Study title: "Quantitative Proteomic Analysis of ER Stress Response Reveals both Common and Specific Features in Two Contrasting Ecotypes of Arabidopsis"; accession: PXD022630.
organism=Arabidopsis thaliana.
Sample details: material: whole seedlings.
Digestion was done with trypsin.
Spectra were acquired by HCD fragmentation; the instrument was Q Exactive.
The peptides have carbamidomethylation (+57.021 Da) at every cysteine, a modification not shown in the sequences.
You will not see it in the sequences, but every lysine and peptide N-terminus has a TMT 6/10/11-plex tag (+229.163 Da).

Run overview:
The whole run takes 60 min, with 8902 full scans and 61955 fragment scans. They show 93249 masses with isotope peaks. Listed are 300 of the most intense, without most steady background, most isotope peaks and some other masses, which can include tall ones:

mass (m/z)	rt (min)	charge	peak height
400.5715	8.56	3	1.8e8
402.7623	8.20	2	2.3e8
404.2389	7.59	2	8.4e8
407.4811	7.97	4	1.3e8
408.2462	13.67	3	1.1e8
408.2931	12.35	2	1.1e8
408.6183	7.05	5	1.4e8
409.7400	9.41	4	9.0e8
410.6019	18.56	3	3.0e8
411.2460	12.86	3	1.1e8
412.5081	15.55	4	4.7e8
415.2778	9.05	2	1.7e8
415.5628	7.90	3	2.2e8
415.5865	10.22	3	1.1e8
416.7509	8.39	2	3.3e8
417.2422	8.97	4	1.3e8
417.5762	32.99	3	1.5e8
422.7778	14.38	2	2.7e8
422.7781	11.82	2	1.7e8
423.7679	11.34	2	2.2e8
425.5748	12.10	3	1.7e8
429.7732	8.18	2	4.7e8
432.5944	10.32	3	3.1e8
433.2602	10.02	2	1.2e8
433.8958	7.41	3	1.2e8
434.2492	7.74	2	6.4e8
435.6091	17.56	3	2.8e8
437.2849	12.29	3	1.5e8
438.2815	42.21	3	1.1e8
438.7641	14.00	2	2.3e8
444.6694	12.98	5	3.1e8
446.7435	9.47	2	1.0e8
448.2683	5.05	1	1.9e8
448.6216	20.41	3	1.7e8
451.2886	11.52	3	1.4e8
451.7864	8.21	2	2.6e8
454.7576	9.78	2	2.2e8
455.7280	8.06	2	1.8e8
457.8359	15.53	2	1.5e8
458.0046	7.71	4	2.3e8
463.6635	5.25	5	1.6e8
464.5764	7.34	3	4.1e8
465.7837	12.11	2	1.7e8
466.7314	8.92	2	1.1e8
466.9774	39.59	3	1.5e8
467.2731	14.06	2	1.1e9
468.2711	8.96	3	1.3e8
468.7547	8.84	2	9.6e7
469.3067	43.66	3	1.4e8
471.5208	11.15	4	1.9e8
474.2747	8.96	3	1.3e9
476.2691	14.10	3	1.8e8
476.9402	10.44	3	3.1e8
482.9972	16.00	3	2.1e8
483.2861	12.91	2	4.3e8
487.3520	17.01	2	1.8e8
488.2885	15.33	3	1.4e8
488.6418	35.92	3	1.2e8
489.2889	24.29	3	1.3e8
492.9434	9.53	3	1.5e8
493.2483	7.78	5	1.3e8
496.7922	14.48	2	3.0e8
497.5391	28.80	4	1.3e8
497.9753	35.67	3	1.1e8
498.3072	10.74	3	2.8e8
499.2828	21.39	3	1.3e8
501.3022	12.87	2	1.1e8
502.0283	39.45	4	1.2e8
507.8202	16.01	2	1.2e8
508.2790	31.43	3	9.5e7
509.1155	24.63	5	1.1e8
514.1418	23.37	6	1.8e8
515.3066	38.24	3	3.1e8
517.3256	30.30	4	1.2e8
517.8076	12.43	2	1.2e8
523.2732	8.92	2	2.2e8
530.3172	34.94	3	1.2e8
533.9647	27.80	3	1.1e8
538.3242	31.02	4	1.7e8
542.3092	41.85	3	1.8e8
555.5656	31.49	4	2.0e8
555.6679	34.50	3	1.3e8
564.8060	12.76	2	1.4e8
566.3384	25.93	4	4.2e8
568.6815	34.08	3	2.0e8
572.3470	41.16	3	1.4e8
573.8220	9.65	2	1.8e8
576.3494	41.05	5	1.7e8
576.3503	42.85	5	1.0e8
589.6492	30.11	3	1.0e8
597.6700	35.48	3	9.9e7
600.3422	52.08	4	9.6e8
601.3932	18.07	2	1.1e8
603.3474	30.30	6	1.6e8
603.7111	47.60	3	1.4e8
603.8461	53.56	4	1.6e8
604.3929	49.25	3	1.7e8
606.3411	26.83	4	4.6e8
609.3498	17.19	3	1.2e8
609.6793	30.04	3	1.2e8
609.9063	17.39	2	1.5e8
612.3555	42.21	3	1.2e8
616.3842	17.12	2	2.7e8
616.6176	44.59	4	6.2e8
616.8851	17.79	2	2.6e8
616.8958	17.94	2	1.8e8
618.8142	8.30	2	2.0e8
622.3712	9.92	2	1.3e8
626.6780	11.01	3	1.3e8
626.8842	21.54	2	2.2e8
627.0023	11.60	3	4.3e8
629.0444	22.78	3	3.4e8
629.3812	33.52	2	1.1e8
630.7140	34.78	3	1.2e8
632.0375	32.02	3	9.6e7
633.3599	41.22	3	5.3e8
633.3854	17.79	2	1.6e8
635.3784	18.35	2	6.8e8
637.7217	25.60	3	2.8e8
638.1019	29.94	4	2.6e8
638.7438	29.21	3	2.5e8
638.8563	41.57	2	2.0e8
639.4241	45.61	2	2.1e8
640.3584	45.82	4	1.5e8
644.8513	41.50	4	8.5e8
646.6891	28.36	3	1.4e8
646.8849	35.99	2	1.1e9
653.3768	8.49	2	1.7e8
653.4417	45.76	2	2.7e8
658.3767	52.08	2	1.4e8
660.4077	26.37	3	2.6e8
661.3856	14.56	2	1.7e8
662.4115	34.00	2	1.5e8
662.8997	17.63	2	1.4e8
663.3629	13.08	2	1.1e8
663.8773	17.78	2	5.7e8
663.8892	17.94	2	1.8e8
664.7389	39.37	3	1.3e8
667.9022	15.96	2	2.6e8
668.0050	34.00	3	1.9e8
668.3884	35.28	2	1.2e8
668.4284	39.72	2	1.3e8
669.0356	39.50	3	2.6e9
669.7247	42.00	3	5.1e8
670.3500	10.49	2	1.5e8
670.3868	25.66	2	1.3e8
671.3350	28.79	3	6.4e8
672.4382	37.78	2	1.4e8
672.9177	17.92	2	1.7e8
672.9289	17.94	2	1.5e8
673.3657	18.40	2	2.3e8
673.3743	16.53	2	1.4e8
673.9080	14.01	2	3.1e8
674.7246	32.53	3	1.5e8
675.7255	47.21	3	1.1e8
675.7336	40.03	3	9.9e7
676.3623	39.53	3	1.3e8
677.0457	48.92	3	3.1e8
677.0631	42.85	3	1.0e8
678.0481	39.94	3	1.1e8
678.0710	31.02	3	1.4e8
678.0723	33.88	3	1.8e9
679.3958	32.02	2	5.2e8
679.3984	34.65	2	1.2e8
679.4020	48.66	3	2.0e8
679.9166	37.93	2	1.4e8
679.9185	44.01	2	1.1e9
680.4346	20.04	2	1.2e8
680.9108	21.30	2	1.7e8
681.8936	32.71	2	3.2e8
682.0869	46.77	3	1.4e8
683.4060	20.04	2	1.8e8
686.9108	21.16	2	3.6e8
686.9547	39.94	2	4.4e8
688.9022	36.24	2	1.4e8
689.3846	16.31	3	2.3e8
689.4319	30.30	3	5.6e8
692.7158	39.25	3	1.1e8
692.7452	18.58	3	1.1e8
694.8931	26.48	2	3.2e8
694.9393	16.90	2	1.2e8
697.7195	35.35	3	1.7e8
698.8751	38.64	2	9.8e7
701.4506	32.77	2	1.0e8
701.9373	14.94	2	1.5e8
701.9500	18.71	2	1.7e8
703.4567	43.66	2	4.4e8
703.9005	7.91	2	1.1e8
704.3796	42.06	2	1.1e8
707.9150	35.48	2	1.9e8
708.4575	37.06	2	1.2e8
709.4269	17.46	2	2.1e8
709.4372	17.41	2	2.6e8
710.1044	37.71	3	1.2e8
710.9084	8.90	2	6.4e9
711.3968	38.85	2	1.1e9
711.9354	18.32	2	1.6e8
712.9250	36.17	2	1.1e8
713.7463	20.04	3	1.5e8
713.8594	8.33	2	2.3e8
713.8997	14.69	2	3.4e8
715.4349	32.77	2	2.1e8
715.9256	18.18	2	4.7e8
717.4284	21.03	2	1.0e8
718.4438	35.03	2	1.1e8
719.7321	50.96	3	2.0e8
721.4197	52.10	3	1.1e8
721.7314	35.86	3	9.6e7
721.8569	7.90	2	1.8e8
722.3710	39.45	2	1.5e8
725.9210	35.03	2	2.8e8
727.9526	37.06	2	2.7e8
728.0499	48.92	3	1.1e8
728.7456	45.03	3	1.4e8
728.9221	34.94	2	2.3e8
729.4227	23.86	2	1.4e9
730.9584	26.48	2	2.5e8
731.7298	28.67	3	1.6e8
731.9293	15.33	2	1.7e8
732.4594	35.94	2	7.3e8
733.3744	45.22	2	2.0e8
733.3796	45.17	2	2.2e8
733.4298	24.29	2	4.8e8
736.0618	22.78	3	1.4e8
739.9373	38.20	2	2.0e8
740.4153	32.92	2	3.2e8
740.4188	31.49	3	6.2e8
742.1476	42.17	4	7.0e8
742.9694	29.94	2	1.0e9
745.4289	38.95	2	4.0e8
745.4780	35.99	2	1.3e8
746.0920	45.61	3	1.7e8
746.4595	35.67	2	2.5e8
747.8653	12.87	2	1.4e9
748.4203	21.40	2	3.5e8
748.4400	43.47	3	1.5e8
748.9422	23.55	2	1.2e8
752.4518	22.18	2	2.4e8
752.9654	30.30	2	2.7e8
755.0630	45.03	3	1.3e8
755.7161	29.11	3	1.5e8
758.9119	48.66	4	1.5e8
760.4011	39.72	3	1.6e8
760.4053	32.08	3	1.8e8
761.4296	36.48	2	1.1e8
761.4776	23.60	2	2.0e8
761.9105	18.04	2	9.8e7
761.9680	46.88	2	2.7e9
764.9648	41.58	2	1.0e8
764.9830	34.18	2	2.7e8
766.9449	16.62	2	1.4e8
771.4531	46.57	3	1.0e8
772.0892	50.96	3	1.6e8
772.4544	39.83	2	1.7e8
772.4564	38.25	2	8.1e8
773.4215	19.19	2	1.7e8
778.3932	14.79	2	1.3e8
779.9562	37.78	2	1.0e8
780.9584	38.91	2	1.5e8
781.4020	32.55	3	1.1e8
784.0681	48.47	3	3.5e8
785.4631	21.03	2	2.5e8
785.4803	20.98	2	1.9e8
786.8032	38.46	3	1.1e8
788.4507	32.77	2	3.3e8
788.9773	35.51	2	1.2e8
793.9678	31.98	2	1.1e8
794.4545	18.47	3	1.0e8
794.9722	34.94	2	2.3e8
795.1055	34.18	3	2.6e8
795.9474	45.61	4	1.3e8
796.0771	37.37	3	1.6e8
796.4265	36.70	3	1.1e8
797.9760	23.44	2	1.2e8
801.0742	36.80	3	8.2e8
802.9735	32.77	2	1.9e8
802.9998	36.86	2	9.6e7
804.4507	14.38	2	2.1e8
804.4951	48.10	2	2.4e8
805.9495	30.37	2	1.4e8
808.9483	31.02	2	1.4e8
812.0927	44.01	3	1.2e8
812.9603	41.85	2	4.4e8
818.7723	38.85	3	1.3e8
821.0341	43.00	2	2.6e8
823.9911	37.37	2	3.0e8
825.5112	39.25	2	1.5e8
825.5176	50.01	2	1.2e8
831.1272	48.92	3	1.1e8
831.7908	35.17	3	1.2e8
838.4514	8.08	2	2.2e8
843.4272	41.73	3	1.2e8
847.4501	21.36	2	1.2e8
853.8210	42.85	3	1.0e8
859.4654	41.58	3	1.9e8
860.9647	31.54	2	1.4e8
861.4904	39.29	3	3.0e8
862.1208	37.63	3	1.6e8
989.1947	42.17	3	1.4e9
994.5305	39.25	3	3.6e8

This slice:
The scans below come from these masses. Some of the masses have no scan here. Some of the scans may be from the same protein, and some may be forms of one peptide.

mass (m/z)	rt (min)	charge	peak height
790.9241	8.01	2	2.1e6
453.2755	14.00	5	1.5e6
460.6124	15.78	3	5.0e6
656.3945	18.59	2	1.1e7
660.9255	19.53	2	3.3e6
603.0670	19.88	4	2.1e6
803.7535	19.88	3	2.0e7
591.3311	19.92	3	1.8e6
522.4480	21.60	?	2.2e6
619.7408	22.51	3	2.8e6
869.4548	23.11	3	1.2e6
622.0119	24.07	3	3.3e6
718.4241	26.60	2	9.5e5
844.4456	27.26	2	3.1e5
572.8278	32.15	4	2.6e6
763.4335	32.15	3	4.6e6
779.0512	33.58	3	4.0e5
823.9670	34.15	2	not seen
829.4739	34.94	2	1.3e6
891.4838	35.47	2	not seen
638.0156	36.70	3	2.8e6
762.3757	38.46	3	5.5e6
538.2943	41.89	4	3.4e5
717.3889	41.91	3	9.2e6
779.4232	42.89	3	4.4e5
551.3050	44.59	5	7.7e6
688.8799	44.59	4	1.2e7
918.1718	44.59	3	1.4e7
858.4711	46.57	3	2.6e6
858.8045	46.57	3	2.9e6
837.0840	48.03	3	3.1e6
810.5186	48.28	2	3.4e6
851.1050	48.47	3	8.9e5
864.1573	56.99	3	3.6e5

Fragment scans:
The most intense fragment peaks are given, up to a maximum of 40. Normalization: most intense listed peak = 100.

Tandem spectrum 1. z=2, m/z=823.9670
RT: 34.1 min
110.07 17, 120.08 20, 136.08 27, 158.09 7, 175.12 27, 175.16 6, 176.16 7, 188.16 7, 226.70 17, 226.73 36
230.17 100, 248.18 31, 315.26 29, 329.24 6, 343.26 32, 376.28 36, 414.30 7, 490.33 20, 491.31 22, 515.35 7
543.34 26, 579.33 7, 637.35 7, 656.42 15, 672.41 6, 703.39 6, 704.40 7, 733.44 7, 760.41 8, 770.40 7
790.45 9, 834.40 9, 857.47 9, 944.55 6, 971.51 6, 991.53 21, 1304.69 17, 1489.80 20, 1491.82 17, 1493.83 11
Suggested sequence: IFWGGPGPN[+0.9840]DK
Probability: 0.95
From: Probable voltage-gated potassium channel subunit beta (KAB1, O23016)
Assigned peaks: 120.08 imm(F); 230.17 tag ion; 315.26 a1; 343.26 b1; 376.28 y1; 490.33 b2; 491.31 y2; 703.39 y4; 733.44 b4; 760.41 y5; 790.45 b5; 857.47 y6; 944.55 b7; 971.51 y8; 1304.69 y10

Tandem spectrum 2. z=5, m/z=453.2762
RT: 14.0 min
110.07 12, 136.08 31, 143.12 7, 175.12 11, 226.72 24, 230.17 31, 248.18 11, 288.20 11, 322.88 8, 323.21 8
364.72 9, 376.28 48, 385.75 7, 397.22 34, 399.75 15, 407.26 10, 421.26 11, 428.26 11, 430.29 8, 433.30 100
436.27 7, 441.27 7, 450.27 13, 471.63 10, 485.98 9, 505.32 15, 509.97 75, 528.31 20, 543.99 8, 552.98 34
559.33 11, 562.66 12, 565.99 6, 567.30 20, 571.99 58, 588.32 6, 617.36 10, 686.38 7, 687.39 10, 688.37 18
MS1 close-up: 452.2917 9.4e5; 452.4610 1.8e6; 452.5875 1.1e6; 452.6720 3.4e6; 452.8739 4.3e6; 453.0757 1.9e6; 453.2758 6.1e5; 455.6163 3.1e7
Suggested sequence: GRPSTIVDKDEGLGK via the M+3 peak
Probability: 0.99
From: Acetyl-CoA acetyltransferase 2 (ACCT2, Q8S4Y1)
Assigned peaks: 230.17 tag ion; 364.72 b5^2; 376.28 y1; 421.26 b6^2; 433.30 y2; 471.63 b9^3; 509.97 b10^3; 528.31 b8^2; 552.98 b11^3; 571.99 b12^3; 588.32 DKD internal; 687.39 VDKD internal

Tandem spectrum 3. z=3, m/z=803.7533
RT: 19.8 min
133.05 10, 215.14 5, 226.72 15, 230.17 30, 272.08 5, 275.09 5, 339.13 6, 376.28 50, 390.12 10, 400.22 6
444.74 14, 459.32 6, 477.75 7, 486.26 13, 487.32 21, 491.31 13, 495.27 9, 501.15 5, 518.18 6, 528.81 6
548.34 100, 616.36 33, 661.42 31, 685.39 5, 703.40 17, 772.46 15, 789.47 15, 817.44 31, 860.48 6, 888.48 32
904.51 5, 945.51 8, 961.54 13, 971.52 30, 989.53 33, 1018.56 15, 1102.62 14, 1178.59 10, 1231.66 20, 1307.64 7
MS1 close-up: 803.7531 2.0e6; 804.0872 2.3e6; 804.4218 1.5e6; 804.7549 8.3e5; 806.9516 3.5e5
Suggested sequence: SGIESNATLECGGDQIGDK
Probability: 0.99
From: Aldehyde dehydrogenase family 2 member B4, mitochondrial (ALDH2B4, Q9SU63)
Assigned peaks: 133.05 imm(C(cam)); 215.14 TL internal; 230.17 tag ion; 275.09 CGG internal; 376.28 y1; 390.12 CGGD internal; 459.32 a3; 487.32 b3; 491.31 y2; 548.34 y3; 616.36 b4; 661.42 y4; 685.39 b5-H2O; 703.40 b5; 772.46 y5-NH3; 817.44 b6; 860.48 a7; 888.48 b7; 904.51 y6; 961.54 y7; 971.52 b8-H2O; 989.53 b8; 1018.56 y8; 1102.62 b9; 1178.59 y9; 1231.66 b10; 1307.64 y10

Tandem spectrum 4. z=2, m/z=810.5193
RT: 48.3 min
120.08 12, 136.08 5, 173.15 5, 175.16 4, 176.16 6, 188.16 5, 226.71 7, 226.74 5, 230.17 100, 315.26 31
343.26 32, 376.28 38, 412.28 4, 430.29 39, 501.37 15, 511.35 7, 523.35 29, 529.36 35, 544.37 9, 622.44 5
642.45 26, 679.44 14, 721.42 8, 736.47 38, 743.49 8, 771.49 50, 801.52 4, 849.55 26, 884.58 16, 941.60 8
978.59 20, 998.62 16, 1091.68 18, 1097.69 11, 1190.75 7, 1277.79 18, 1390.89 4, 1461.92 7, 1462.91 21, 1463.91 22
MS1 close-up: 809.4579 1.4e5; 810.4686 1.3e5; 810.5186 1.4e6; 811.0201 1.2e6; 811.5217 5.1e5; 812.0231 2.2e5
Suggested sequence: ISVLELGGVFK
Probability: 0.99
From: Probable calcium-binding protein CML27 (CML27, Q9LE22)
Assigned peaks: 120.08 imm(F); 230.17 tag ion; 315.26 a1; 343.26 b1; 376.28 y1; 412.28 b2-H2O; 430.29 b2; 501.37 a3; 511.35 b3-H2O; 523.35 y2; 529.36 b3; 642.45 b4; 679.44 y4; 736.47 y5; 743.49 a5; 771.49 b5; 801.52 precursor-H2O^2; 849.55 y6; 884.58 b6; 941.60 b7; 978.59 y7; 998.62 b8; 1091.68 y8; 1097.69 b9; 1190.75 y9; 1277.79 y10

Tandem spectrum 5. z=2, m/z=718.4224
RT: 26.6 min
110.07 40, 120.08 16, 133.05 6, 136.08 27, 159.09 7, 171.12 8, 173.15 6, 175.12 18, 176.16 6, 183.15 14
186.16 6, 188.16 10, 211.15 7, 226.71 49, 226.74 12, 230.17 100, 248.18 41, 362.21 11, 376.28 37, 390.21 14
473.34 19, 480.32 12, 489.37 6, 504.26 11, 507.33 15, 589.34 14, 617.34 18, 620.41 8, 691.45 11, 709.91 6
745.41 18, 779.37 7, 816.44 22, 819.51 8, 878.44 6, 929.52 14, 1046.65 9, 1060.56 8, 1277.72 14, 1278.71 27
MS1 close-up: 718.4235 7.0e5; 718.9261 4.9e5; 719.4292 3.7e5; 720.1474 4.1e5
Suggested sequence: CGGIQALMK
Probability: 0.99
From: Beta carbonic anhydrase 5, chloroplastic (BCA5, Q94CE3)
Assigned peaks: 133.05 imm(C(cam)); 230.17 tag ion; 362.21 a1; 376.28 y1; 390.21 b1; 504.26 b3; 507.33 y2; 589.34 a4; 617.34 b4; 620.41 y3; 691.45 y4; 709.91 precursor-NH3^2; 745.41 b5; 816.44 b6; 819.51 y5; 929.52 b7; 1046.65 y8; 1060.56 b8

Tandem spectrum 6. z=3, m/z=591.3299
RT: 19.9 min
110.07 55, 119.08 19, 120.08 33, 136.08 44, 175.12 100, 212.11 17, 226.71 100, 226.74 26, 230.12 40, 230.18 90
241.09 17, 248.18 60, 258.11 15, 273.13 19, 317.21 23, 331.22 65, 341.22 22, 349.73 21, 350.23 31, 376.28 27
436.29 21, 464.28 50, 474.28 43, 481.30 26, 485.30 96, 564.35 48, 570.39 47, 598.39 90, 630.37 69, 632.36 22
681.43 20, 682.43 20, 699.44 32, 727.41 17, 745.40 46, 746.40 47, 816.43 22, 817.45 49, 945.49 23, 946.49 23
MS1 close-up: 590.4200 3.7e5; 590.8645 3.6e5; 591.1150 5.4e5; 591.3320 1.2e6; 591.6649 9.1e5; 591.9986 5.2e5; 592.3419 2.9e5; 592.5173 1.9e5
Suggested sequence: TPGLTQEAN[+0.9840]GVAIDR
Probability: 0.99
From: Beta carbonic anhydrase 5, chloroplastic (BCA5, Q94CE3)
Assigned peaks: 175.12 y1; 230.18 tag ion; 273.13 y2-NH3; 331.22 b1; 474.28 y4; 485.30 b3; 570.39 a4; 598.39 b4; 630.37 y6; 681.43 b5-H2O; 699.44 b5; 745.40 y7; 816.43 y8; 945.49 y9; 946.49 y9 iso1

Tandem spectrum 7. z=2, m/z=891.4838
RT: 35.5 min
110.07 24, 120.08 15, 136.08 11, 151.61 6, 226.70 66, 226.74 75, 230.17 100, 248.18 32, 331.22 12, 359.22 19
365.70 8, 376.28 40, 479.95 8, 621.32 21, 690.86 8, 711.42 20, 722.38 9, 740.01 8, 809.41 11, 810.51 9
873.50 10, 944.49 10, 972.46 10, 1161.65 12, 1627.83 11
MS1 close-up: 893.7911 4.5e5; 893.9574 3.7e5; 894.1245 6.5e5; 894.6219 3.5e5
Suggested sequence: EFDTSYVGFMK
Probability: 0.99
From: Cyclase-like protein 2 (CYCLASE2, Q94JT5)
Assigned peaks: 120.08 imm(F); 136.08 imm(Y); 230.17 tag ion; 331.22 a1; 359.22 b1; 376.28 y1; 621.32 b3; 711.42 y4; 722.38 b4; 809.41 b5; 810.51 y5; 944.49 a6; 972.46 b6; 1161.65 y8

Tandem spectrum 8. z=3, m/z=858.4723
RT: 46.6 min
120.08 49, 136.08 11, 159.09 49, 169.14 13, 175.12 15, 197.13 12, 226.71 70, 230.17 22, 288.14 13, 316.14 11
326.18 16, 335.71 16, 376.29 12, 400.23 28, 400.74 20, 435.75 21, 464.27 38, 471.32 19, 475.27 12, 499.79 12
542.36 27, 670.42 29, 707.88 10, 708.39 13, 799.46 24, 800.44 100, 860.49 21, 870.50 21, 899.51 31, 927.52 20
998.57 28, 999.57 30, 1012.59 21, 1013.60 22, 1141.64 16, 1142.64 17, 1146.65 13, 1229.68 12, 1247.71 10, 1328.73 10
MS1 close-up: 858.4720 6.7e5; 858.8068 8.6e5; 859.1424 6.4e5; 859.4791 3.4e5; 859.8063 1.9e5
Suggested sequence: GIAAQEAGAFTWEIVPVEVSGGR
Probability: 0.99
From: Acetyl-CoA acetyltransferase 2 (ACCT2, Q8S4Y1)
Assigned peaks: 120.08 imm(F); 159.09 imm(W); 169.14 VP-CO internal; 175.12 y1; 197.13 VP internal; 230.17 tag ion; 288.14 TW internal; 316.14 WE internal; 326.18 PVE internal; 471.32 b3; 475.27 y5; 542.36 b4; 670.42 b5; 799.46 b6; 800.44 y8; 870.50 b7; 899.51 y9; 927.52 b8; 998.57 b9; 999.57 b9 iso1; 1012.59 y10; 1013.60 y10 iso1; 1141.64 y11; 1142.64 y11 iso1; 1229.68 b11-NH3

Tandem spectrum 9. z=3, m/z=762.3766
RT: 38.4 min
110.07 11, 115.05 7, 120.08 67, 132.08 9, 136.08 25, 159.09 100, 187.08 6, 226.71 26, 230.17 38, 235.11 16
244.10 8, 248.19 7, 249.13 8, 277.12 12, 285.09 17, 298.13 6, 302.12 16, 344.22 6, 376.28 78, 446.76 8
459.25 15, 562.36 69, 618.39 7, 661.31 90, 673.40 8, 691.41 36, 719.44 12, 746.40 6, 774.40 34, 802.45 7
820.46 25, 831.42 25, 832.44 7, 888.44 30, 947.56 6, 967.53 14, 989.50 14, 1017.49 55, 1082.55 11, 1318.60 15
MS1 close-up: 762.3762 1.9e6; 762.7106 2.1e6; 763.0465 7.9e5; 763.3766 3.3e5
Suggested sequence: NDSDIGGEWDFEEWK
Probability: 0.99
From: Putative gamma-glutamylcyclotransferase (AXX17_At5g37160, A0A178U7K5)
Assigned peaks: 115.05 GG internal; 120.08 imm(F); 159.09 imm(W); 187.08 GE internal; 230.17 tag ion; 244.10 GGE internal; 249.13 FE-CO internal; 277.12 FE internal; 302.12 WD internal; 344.22 b1; 376.28 y1; 459.25 b2; 562.36 y2; 661.31 b4; 673.40 y3-H2O; 691.41 y3; 746.40 a5; 774.40 b5; 802.45 y4-H2O; 820.46 y4; 831.42 b6; 888.44 b7; 967.53 y5; 989.50 a8; 1017.49 b8; 1082.55 y6; 1318.60 b10

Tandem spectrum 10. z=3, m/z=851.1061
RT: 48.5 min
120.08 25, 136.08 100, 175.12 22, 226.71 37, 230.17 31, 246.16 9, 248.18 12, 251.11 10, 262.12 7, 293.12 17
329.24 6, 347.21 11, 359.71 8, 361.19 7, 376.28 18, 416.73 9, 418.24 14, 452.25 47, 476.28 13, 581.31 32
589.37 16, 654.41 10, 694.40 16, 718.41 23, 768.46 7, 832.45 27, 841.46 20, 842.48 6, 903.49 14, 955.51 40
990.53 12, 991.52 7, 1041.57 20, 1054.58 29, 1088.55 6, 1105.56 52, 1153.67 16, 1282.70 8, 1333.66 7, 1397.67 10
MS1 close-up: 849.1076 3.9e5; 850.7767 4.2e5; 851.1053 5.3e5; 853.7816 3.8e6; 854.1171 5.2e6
Suggested sequence: VM[+15.9949]LENASDYEVVNFLYATAR via the M+1 peak
Probability: 0.99
From: Phospholipase A1-IIdelta (At2g42690, Q9SJI7)
Assigned peaks: 120.08 imm(F); 136.08 imm(Y); 175.12 y1; 230.17 tag ion; 246.16 y2; 262.12 NF internal; 293.12 YE internal; 329.24 b1; 347.21 y3; 361.19 VNF internal; 418.24 y4; 476.28 b2; 581.31 y5; 589.37 b3; 654.41 b4-CH4SO; 694.40 y6; 718.41 b4; 768.46 b5-CH4SO; 832.45 b5; 841.46 y7; 903.49 b6; 955.51 y8; 990.53 b7; 991.52 b7 iso1; 1041.57 b8-CH4SO; 1054.58 y9; 1088.55 b8-NH3; 1105.56 b8; 1153.67 y10; 1282.70 y11; 1333.66 b10-CH4SO; 1397.67 b10

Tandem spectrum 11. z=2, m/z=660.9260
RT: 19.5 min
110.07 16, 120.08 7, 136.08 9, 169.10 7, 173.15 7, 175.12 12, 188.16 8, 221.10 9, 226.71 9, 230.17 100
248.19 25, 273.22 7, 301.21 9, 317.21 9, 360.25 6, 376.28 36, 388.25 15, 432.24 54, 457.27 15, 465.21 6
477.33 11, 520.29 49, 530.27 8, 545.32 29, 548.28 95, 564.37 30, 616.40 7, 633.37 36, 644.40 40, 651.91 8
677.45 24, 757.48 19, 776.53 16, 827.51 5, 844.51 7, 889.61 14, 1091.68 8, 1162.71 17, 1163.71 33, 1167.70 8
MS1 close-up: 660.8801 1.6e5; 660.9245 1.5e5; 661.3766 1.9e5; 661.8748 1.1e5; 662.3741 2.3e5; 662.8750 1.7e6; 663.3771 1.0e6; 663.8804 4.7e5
Suggested sequence: SDIVISTK
Probability: 0.99
From: Probable voltage-gated potassium channel subunit beta (KAB1, O23016)
Assigned peaks: 230.17 tag ion; 317.21 b1; 376.28 y1; 432.24 b2; 477.33 y2; 545.32 b3; 564.37 y3; 616.40 a4; 644.40 b4; 677.45 y4; 757.48 b5; 776.53 y5; 844.51 b6; 889.61 y6

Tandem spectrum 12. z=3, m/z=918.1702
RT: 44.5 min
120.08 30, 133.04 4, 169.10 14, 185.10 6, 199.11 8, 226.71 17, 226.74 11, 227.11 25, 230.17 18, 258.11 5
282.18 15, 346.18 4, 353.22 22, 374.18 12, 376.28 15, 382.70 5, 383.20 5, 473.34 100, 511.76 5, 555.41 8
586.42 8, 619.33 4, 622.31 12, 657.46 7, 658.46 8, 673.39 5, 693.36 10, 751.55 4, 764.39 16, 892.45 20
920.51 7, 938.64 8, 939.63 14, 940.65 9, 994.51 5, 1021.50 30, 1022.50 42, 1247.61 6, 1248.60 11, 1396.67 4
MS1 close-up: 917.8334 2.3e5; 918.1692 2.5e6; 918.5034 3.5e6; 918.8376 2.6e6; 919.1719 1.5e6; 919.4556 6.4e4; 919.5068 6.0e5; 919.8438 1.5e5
Suggested sequence: GYGDAAQEPEFFTTAPALAIPK
Probability: 0.99
From: Acetyl-CoA acetyltransferase 2 (ACCT2, Q8S4Y1)
Assigned peaks: 120.08 imm(F); 169.10 AP internal; 199.11 EP-CO internal; 227.11 EP internal; 230.17 tag ion; 258.11 QE internal; 282.18 PAL internal; 353.22 APAL internal; 374.18 PEF internal; 376.28 y1; 473.34 y2; 586.42 y3; 622.31 b4; 657.46 y4; 693.36 b5; 764.39 b6; 892.45 b7; 938.64 y7; 1021.50 b8; 1247.61 b10

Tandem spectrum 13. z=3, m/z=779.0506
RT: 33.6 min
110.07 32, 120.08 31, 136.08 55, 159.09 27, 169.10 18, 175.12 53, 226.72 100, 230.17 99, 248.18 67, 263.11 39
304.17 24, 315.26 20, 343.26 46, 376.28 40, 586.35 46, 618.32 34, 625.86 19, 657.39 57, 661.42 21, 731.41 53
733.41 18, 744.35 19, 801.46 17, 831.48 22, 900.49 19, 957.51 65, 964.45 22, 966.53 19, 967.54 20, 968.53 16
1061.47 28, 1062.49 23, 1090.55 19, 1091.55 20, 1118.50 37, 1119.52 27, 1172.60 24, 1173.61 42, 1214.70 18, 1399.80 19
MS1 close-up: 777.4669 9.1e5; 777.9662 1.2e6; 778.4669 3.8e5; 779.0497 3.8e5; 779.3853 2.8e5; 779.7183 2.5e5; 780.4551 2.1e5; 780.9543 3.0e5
Suggested sequence: NLEAWGGLM[+15.9949]GPGYNYYER
Probability: 0.98
From: PLAT domain-containing protein 2 (PLAT2, Q9SIE7)
Assigned peaks: 136.08 imm(Y); 159.09 imm(W); 175.12 y1; 230.17 tag ion; 304.17 y2; 586.35 b3; 657.39 b4; 744.35 y5; 900.49 b6; 957.51 b7; 964.45 y7; 1061.47 y8; 1118.50 y9; 1119.52 y9 iso1

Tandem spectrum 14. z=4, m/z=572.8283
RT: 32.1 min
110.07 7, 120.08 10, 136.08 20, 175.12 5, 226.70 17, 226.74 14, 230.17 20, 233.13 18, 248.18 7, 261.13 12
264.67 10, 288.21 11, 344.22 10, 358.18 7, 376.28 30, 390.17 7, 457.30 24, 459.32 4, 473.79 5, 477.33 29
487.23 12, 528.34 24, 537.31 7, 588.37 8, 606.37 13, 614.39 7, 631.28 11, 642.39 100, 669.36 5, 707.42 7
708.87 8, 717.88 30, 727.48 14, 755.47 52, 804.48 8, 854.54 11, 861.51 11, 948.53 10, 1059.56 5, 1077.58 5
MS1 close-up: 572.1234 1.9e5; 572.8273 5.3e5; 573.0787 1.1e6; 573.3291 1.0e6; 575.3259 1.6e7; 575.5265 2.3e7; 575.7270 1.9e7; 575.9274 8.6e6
Suggested sequence: NIANLVPPYESGPTETK
Probability: 0.99
From: Beta carbonic anhydrase 5, chloroplastic (BCA5, Q94CE3)
Assigned peaks: 136.08 imm(Y); 230.17 tag ion; 233.13 PY-CO internal; 261.13 PY internal; 344.22 b1; 358.18 PPY internal; 376.28 y1; 390.17 PYE internal; 457.30 b2; 459.32 y2-H2O; 477.33 y2; 487.23 PPYE internal; 528.34 b3; 588.37 y3-H2O; 606.37 y3; 614.39 a4; 631.28 PPYESG internal; 642.39 b4; 669.36 y10^2; 707.42 y4; 708.87 y11-H2O^2; 717.88 y11^2; 727.48 a5; 755.47 b5; 804.48 y5; 854.54 b6; 861.51 y6; 948.53 y7; 1059.56 y8-H2O; 1077.58 y8

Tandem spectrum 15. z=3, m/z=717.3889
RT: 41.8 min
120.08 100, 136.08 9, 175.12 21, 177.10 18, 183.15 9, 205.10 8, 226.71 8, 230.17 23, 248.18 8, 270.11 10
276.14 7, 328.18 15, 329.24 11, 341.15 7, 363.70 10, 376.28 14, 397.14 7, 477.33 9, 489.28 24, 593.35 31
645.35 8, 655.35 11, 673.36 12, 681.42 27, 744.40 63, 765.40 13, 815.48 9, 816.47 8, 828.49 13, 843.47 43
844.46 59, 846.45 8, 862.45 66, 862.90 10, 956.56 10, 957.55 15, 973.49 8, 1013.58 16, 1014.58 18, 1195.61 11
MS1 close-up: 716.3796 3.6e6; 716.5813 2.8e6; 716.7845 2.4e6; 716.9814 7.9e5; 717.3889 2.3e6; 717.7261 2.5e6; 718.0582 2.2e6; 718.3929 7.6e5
Suggested sequence: VCPSAVLGFQPGDAFTVR
Probability: 0.99
From: Beta carbonic anhydrase 5, chloroplastic (BCA5, Q94CE3)
Assigned peaks: 120.08 imm(F); 175.12 y1; 177.10 GF-CO internal; 205.10 GF internal; 230.17 tag ion; 270.11 PGD internal; 276.14 FQ internal; 329.24 b1; 341.15 PGDA internal; 489.28 b2; 593.35 y5; 645.35 y12-H2O^2; 655.35 b4-H2O; 673.36 b4; 744.40 b5; 765.40 y7; 815.48 a6; 816.47 a6 iso1; 843.47 b6; 862.45 y8; 956.56 b7; 973.49 y9-NH3; 1013.58 b8; 1014.58 b8 iso1

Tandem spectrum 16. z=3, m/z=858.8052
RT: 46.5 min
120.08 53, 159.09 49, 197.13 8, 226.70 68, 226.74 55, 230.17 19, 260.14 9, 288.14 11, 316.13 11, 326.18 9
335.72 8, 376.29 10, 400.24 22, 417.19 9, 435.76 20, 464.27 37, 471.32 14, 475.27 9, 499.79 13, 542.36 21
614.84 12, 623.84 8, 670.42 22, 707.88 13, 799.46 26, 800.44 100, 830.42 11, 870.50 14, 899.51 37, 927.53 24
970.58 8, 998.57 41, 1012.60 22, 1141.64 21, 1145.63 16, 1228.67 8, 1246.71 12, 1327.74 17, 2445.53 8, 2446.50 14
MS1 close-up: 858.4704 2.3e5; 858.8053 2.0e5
Suggested sequence: GIAAQEAGAFTWEIVPVEVSGGR via the M+1 peak
Probability: 0.99
From: Acetyl-CoA acetyltransferase 2 (ACCT2, Q8S4Y1)
Assigned peaks: 120.08 imm(F); 159.09 imm(W); 197.13 VP internal; 230.17 tag ion; 260.14 TW-CO internal; 288.14 TW internal; 316.13 WE internal; 326.18 PVE internal; 417.19 TWE internal; 471.32 b3; 475.27 y5; 542.36 b4; 670.42 b5; 799.46 b6; 800.44 y8; 870.50 b7; 899.51 y9; 927.53 b8; 970.58 a9; 998.57 b9; 1012.60 y10; 1141.64 y11; 1145.63 b10; 1228.67 b11-H2O; 1327.74 y12

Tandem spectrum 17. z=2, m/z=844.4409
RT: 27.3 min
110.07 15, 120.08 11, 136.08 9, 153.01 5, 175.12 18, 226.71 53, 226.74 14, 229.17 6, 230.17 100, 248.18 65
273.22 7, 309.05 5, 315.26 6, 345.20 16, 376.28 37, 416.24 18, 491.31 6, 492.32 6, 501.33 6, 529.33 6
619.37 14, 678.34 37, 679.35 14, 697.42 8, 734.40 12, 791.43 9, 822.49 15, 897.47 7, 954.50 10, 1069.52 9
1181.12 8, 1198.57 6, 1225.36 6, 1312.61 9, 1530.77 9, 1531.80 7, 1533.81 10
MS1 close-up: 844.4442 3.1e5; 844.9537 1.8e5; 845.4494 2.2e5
Suggested sequence: DAFDLYDQDK
Probability: 0.99
From: Probable calcium-binding protein CML27 (CML27, Q9LE22)
Assigned peaks: 120.08 imm(F); 136.08 imm(Y); 230.17 tag ion; 345.20 b1; 376.28 y1; 416.24 b2; 491.31 y2; 619.37 y3; 678.34 b4; 679.35 b4 iso1; 734.40 y4; 791.43 b5; 897.47 y5; 954.50 b6; 1069.52 b7; 1312.61 b9

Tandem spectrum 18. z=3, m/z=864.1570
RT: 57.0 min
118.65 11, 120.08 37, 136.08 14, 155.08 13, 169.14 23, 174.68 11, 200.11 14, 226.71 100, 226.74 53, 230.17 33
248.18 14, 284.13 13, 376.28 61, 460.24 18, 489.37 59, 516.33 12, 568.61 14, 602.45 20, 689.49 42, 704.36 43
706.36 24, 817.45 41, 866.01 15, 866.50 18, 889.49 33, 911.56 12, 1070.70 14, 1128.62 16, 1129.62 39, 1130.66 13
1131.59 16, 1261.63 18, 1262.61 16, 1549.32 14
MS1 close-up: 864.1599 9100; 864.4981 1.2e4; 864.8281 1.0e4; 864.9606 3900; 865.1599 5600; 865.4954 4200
Suggested sequence: DDMLIAQDEIFGPVQSILK
Probability: 0.99
From: Aldehyde dehydrogenase family 2 member B4, mitochondrial (ALDH2B4, Q9SU63)
Assigned peaks: 120.08 imm(F); 230.17 tag ion; 376.28 y1; 460.24 b2; 489.37 y2; 602.45 y3; 689.49 y4; 704.36 b4; 817.45 b5; 1070.70 y8; 1131.59 b8

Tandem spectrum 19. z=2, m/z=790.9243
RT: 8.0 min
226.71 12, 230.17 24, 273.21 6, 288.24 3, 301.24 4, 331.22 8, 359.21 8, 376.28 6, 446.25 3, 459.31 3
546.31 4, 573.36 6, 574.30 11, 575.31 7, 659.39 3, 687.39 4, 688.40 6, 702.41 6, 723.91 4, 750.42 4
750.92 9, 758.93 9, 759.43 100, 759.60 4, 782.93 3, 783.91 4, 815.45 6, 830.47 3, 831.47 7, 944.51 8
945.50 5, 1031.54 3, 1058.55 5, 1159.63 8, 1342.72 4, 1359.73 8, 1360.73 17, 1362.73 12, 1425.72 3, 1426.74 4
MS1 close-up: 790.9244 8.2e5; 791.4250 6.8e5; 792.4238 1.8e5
Suggested sequence: ESQIQENM[+15.9949]K
Probability: 0.90
From: Probable voltage-gated potassium channel subunit beta (KAB1, O23016)
Assigned peaks: 230.17 tag ion; 331.22 a1; 359.21 b1; 376.28 y1; 446.25 b2; 459.31 y2-CH4SO; 546.31 a3; 573.36 y3-CH4SO; 574.30 b3; 575.31 b3 iso1; 659.39 a4; 687.39 b4; 702.41 y4-CH4SO; 758.93 precursor-CH4SO^2; 815.45 b5; 830.47 y5-CH4SO; 944.51 b6; 945.50 b6 iso1; 1058.55 b7

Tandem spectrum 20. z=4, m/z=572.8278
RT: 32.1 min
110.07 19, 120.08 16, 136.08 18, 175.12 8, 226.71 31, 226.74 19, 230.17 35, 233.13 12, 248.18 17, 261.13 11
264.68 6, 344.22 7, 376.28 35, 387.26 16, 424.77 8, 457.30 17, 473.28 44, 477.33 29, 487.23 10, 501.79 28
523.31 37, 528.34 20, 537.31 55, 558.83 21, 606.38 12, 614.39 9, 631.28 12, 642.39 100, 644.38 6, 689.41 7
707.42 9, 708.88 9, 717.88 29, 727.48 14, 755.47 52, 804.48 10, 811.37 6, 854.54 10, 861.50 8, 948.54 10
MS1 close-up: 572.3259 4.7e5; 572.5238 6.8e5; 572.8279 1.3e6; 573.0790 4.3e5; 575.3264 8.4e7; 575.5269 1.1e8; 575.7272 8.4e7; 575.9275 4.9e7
The same precursor as scan 14 and at about the same time. Recurring here: that scan's y1, y2, y3, y4, y5, y6, y7 and y11^2.
Suggested sequence: NIANLVPPYESGPTETK
Probability: 0.99
From: Beta carbonic anhydrase 5, chloroplastic (BCA5, Q94CE3)
Assigned peaks: 136.08 imm(Y); 230.17 tag ion; 233.13 PY-CO internal; 261.13 PY internal; 344.22 b1; 376.28 y1; 457.30 b2; 477.33 y2; 487.23 PPYE internal; 528.34 b3; 606.38 y3; 614.39 a4; 631.28 PPYESG internal; 642.39 b4; 689.41 y4-H2O; 707.42 y4; 708.88 y11-H2O^2; 717.88 y11^2; 727.48 a5; 755.47 b5; 804.48 y5; 854.54 b6; 861.50 y6; 948.54 y7

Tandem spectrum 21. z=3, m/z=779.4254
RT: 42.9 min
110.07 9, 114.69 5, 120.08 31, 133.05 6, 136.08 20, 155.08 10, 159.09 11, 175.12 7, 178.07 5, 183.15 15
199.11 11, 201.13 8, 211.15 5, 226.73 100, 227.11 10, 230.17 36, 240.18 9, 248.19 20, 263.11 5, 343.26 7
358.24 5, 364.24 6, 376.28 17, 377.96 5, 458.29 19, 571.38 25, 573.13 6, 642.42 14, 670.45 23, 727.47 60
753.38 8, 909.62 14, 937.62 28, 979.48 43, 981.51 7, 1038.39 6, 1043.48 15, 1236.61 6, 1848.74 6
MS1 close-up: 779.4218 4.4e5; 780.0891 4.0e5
Suggested sequence: LDLVGPIVEQPEYNM[+15.9949]FAR
Probability: 0.90
From: Probable voltage-gated potassium channel subunit beta (KAB1, O23016)
Assigned peaks: 120.08 imm(F); 136.08 imm(Y); 175.12 y1; 230.17 tag ion; 343.26 b1; 458.29 b2; 571.38 b3; 670.45 b4; 727.47 b5; 753.38 y6-CH4SO; 909.62 a7; 937.62 b7; 979.48 y8-CH4SO; 1043.48 y8; 1236.61 y10-CH4SO

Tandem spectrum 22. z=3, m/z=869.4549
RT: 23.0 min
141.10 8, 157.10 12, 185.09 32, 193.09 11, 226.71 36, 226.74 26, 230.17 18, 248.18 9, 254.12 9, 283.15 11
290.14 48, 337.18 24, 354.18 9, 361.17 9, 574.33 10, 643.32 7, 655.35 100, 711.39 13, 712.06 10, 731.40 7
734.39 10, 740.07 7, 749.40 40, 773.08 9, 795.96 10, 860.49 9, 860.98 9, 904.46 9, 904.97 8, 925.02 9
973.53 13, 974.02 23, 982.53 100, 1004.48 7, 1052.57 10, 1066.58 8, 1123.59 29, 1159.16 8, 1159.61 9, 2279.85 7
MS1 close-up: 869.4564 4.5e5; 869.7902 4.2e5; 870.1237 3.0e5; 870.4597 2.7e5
Suggested sequence: GRDDFSNVLKEEDPANAPSS
Probability: 0.90
From: Putative gamma-glutamylcyclotransferase (AXX17_At5g37160, A0A178U7K5)
Assigned peaks: 157.10 PS-CO internal; 185.09 PS internal; 193.09 y2; 230.17 tag ion; 283.15 PAN internal; 290.14 y3; 337.18 b4^2; 354.18 PANA internal; 361.17 y4; 643.32 y7; 655.35 b4-H2O; 795.96 b10^2; 860.49 b11^2; 860.98 b11^2 iso1; 925.02 b12^2; 973.53 b13-H2O^2; 974.02 b13-NH3^2; 982.53 b13^2; 1004.48 b7-NH3; 1066.58 b15^2; 1123.59 b16^2

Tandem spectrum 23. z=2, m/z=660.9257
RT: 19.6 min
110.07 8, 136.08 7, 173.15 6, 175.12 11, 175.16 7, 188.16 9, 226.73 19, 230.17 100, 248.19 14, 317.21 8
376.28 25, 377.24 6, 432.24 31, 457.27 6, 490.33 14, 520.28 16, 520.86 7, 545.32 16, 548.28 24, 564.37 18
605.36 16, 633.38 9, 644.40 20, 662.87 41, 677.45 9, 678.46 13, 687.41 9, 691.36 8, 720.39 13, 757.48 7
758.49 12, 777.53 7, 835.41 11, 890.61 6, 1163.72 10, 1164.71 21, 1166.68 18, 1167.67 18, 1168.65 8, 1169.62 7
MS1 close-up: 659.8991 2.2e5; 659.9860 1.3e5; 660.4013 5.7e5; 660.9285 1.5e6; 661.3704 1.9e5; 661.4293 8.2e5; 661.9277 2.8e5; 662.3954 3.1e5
The same precursor as scan 11 and at about the same time. Shared peaks include that scan's b1, b2, b3, b4, b5, y1, y3 and y4.
Suggested sequence: SDIVISTK
Probability: 0.99
From: Probable voltage-gated potassium channel subunit beta (KAB1, O23016)
Assigned peaks: 230.17 tag ion; 317.21 b1; 376.28 y1; 432.24 b2; 545.32 b3; 564.37 y3; 644.40 b4; 677.45 y4; 757.48 b5

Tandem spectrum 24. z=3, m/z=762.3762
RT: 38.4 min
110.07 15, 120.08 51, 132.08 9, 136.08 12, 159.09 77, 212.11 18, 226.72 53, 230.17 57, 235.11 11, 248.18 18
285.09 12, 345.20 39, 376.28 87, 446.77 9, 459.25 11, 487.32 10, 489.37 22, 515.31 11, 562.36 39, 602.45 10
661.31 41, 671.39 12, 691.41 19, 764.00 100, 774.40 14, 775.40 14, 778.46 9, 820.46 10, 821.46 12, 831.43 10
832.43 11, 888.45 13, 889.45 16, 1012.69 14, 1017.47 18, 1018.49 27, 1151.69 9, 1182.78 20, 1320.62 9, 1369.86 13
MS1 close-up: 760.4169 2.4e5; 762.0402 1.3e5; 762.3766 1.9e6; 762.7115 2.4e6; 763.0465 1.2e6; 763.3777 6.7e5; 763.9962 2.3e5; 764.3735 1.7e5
The same precursor as scan 9 and at about the same time. The peaks in common include scan 9's b5, b6, b7, b8, y1, y2, y3 and y4.
Suggested sequence: NDSDIGGEWDFEEWK
Probability: 0.98
From: Putative gamma-glutamylcyclotransferase (AXX17_At5g37160, A0A178U7K5)
Assigned peaks: 120.08 imm(F); 159.09 imm(W); 230.17 tag ion; 376.28 y1; 459.25 b2; 562.36 y2; 661.31 b4; 691.41 y3; 774.40 b5; 775.40 b5 iso1; 820.46 y4; 831.43 b6; 888.45 b7; 1017.47 b8

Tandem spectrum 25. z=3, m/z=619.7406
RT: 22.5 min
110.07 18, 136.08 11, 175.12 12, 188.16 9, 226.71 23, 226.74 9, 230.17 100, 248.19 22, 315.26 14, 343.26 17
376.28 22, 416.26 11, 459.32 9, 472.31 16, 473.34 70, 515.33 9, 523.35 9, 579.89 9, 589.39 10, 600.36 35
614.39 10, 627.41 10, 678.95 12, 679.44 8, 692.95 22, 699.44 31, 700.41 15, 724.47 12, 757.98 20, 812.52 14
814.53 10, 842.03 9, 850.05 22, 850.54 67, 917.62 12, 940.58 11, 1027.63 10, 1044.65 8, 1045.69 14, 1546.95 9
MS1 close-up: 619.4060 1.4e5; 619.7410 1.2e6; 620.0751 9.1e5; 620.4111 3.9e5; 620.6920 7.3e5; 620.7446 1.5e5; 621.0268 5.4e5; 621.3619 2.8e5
Suggested sequence: IEQVIQSKPK
Probability: 0.99
From: Probable voltage-gated potassium channel subunit beta (KAB1, O23016)
Assigned peaks: 230.17 tag ion; 315.26 a1; 343.26 b1; 376.28 y1; 459.32 y4^2; 472.31 b2; 473.34 y2; 523.35 y5^2; 579.89 y6^2; 600.36 b3; 692.95 b8^2; 699.44 b4; 757.98 y9^2; 812.52 b5; 917.62 y4; 940.58 b6; 1027.63 b7; 1045.69 y5

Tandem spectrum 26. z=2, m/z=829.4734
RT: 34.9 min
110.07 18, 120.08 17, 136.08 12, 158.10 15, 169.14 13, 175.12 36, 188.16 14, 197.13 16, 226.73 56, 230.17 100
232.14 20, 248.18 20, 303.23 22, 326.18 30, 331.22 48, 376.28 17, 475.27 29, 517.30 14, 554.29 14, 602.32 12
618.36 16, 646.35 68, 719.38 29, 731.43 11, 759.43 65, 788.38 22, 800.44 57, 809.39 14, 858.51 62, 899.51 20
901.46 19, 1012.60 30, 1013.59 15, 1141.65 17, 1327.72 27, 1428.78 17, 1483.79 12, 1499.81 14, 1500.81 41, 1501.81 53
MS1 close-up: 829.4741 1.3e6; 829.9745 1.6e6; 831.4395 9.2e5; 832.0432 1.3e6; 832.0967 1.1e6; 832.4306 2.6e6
Against scan 8, this peptide measures about 915.46 Da lighter. Shared peaks include that scan's y1, y5, y8, y9, y10 and y11.
Suggested sequence: TWEIVPVEVSGGR
Probability: 0.99
From: Acetyl-CoA acetyltransferase 2 (ACCT2, Q8S4Y1)
Assigned peaks: 158.10 y1-NH3; 169.14 VP-CO internal; 175.12 y1; 197.13 VP internal; 230.17 tag ion; 232.14 y2; 303.23 a1; 326.18 PVE internal; 331.22 b1; 475.27 y5; 517.30 b2; 618.36 a3; 646.35 b3; 759.43 b4; 800.44 y8; 858.51 b5; 899.51 y9; 1012.60 y10; 1141.65 y11; 1327.72 y12

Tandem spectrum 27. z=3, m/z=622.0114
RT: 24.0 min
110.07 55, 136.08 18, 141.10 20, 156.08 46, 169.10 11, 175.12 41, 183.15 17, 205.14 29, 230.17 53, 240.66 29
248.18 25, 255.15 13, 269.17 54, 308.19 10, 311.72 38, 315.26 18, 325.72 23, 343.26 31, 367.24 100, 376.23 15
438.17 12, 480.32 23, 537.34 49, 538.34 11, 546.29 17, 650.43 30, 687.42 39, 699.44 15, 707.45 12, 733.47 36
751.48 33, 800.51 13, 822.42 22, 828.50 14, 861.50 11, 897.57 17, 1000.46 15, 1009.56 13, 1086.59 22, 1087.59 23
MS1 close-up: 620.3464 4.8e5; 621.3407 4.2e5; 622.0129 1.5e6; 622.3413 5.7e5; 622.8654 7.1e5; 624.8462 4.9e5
Suggested sequence: IHGLTIPADGNYQVH
Probability: 0.99
From: Aldehyde dehydrogenase family 2 member B4, mitochondrial (ALDH2B4, Q9SU63)
Assigned peaks: 110.07 imm(H); 136.08 imm(Y); 141.10 PA-CO internal; 156.08 y1; 169.10 PA internal; 230.17 tag ion; 240.66 b2^2; 255.15 y2; 269.17 b3^2; 315.26 a1; 325.72 b4^2; 343.26 b1; 367.24 b5-H2O^2; 480.32 b2; 537.34 b3; 538.34 b3 iso1; 650.43 b4; 733.47 b5-H2O; 751.48 b5; 1000.46 y9

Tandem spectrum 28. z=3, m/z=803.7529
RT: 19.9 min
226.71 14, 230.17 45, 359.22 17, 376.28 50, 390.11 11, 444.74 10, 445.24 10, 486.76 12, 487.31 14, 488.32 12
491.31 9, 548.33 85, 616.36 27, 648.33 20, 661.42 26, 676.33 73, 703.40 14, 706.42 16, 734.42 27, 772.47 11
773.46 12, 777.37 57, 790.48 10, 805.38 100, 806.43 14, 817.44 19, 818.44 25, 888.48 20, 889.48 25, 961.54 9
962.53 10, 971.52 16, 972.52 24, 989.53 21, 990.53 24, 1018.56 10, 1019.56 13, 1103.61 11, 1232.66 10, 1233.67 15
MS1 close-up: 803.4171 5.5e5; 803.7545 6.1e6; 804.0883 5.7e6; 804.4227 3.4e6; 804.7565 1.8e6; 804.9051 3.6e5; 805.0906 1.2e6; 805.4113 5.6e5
The same precursor as scan 3 and at about the same time. Recurring here: that scan's b7, b8, y1, y2, y3, y4, y7 and y8.
Suggested sequence: SGIESNATLECGGDQIGDK
Probability: 0.99
From: Aldehyde dehydrogenase family 2 member B4, mitochondrial (ALDH2B4, Q9SU63)
Assigned peaks: 230.17 tag ion; 376.28 y1; 390.11 CGGD internal; 487.31 b3; 491.31 y2; 548.33 y3; 616.36 b4; 661.42 y4; 703.40 b5; 817.44 b6; 888.48 b7; 961.54 y7; 962.53 y7 iso1; 971.52 b8-H2O; 989.53 b8; 990.53 b8 iso1; 1018.56 y8

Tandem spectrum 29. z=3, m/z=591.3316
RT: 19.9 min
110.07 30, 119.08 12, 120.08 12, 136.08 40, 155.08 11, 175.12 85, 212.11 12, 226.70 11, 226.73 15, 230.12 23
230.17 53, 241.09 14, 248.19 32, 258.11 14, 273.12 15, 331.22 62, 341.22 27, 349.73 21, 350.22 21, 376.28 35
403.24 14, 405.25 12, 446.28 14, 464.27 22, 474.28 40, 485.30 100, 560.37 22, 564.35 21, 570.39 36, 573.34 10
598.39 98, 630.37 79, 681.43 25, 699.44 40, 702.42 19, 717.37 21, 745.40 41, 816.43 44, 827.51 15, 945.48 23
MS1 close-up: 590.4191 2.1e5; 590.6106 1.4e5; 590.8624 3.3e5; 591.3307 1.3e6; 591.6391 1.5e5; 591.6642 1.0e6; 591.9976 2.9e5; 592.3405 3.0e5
Same precursor as scan 6 and at about the same time. Shared peaks include scan 6's b4, b5, y1, y4, y6, y7, y8 and y9.
Suggested sequence: TPGLTQEAN[+0.9840]GVAIDR
Probability: 0.99
From: Beta carbonic anhydrase 5, chloroplastic (BCA5, Q94CE3)
Assigned peaks: 155.08 PG internal; 175.12 y1; 212.11 TQ-H2O internal; 230.12 TQ internal; 230.17 tag ion; 258.11 QE internal; 273.12 y2-NH3; 331.22 b1; 403.24 y3; 474.28 y4; 485.30 b3; 570.39 a4; 573.34 y5; 598.39 b4; 630.37 y6; 681.43 b5-H2O; 699.44 b5; 745.40 y7; 816.43 y8; 945.48 y9

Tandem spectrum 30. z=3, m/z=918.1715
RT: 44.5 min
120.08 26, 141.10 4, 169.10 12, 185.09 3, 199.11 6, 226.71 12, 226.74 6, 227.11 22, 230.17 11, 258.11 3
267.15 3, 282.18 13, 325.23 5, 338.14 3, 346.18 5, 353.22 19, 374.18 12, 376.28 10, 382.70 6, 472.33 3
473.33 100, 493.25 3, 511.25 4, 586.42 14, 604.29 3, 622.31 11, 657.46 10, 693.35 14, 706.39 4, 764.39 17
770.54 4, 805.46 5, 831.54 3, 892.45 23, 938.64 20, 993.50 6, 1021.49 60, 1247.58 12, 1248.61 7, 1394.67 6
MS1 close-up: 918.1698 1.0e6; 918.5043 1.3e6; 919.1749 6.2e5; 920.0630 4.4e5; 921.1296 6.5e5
Same precursor as scan 12 and at about the same time. Shared peaks include scan 12's b7, b8, b10, y1, y2, y3, y4 and y7.
Suggested sequence: GYGDAAQEPEFFTTAPALAIPK
Probability: 0.99
From: Acetyl-CoA acetyltransferase 2 (ACCT2, Q8S4Y1)
Assigned peaks: 120.08 imm(F); 141.10 AP-CO internal; 169.10 AP internal; 199.11 EP-CO internal; 227.11 EP internal; 230.17 tag ion; 258.11 QE internal; 282.18 PAL internal; 353.22 APAL internal; 374.18 PEF internal; 376.28 y1; 473.33 y2; 586.42 y3; 622.31 b4; 657.46 y4; 693.35 b5; 764.39 b6; 770.54 y5; 892.45 b7; 938.64 y7; 993.50 a8; 1021.49 b8; 1247.58 b10; 1394.67 b11

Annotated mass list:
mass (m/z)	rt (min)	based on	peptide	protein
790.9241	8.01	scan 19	ESQIQENM[+15.9949]K	KAB1
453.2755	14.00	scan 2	GRPSTIVDKDEGLGK via the M+3 peak	ACCT2
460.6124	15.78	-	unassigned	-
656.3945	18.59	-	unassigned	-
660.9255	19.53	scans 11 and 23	SDIVISTK	KAB1
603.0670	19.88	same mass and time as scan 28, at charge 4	SGIESNATLECGGDQIGDK	ALDH2B4
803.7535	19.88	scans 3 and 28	SGIESNATLECGGDQIGDK	ALDH2B4
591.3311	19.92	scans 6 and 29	TPGLTQEAN[+0.9840]GVAIDR	BCA5
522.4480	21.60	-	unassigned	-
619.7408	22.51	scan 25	IEQVIQSKPK	KAB1
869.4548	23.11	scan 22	GRDDFSNVLKEEDPANAPSS	Putative gamma-glutamylcyclotransferase (A0A178U7K5)
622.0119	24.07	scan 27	IHGLTIPADGNYQVH	ALDH2B4
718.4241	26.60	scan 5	CGGIQALMK	BCA5
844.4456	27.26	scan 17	DAFDLYDQDK	CML27
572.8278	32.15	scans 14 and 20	NIANLVPPYESGPTETK	BCA5
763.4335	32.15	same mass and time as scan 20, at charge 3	NIANLVPPYESGPTETK	BCA5
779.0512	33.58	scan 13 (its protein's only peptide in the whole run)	NLEAWGGLM[+15.9949]GPGYNYYER	PLAT2 (rests on one peptide)
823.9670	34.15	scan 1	IFWGGPGPN[+0.9840]DK	KAB1
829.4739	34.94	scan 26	TWEIVPVEVSGGR	ACCT2
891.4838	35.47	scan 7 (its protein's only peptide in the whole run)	EFDTSYVGFMK	CYCLASE2 (rests on one peptide)
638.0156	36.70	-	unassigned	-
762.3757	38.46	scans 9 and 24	NDSDIGGEWDFEEWK	Putative gamma-glutamylcyclotransferase (A0A178U7K5)
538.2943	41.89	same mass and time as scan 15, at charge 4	VCPSAVLGFQPGDAFTVR	BCA5
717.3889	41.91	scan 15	VCPSAVLGFQPGDAFTVR	BCA5
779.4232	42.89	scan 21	LDLVGPIVEQPEYNM[+15.9949]FAR	KAB1
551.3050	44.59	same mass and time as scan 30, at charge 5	GYGDAAQEPEFFTTAPALAIPK	ACCT2
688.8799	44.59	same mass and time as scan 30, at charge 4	GYGDAAQEPEFFTTAPALAIPK	ACCT2
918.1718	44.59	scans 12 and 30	GYGDAAQEPEFFTTAPALAIPK	ACCT2
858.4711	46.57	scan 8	GIAAQEAGAFTWEIVPVEVSGGR	ACCT2
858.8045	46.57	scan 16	GIAAQEAGAFTWEIVPVEVSGGR via the M+1 peak	ACCT2
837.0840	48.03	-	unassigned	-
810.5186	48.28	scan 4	ISVLELGGVFK	CML27
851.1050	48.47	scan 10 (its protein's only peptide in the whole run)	VM[+15.9949]LENASDYEVVNFLYATAR via the M+1 peak	At2g42690 (rests on one peptide)
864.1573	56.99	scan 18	DDMLIAQDEIFGPVQSILK	ALDH2B4

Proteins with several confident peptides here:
- Scans 1, 11, 19, 21, 23 and 25: 5 peptides of Probable voltage-gated potassium channel subunit beta (KAB1, O23016). These scans cover residues 75-93, 169-186, 289-297 and 313-322 of its 328 residues.
- Scans 2, 8, 12, 16, 26 and 30: 4 peptides of Acetyl-CoA acetyltransferase 2 (ACCT2, Q8S4Y1). These scans cover residues 195-232 and 288-309 of its 403 residues.
- Scans 3, 18, 27 and 28: 3 peptides of Aldehyde dehydrogenase family 2 member B4, mitochondrial (ALDH2B4, Q9SU63). These scans cover residues 176-190, 396-414 and 428-446 of its 538 residues.
- Scans 4 and 17: 2 peptides of Probable calcium-binding protein CML27 (CML27, Q9LE22). These scans cover residues 39-49 and 95-104 of its 170 residues.
- Scans 5, 6, 14, 15, 20 and 29: 4 peptides of Beta carbonic anhydrase 5, chloroplastic (BCA5, Q94CE3). These scans cover residues 61-75, 125-159 and 182-190 of its 301 residues.
- Scans 9, 22 and 24: 2 peptides of Putative gamma-glutamylcyclotransferase (AXX17_At5g37160, A0A178U7K5). These scans cover residues 114-128 and 153-172 of its 172 residues.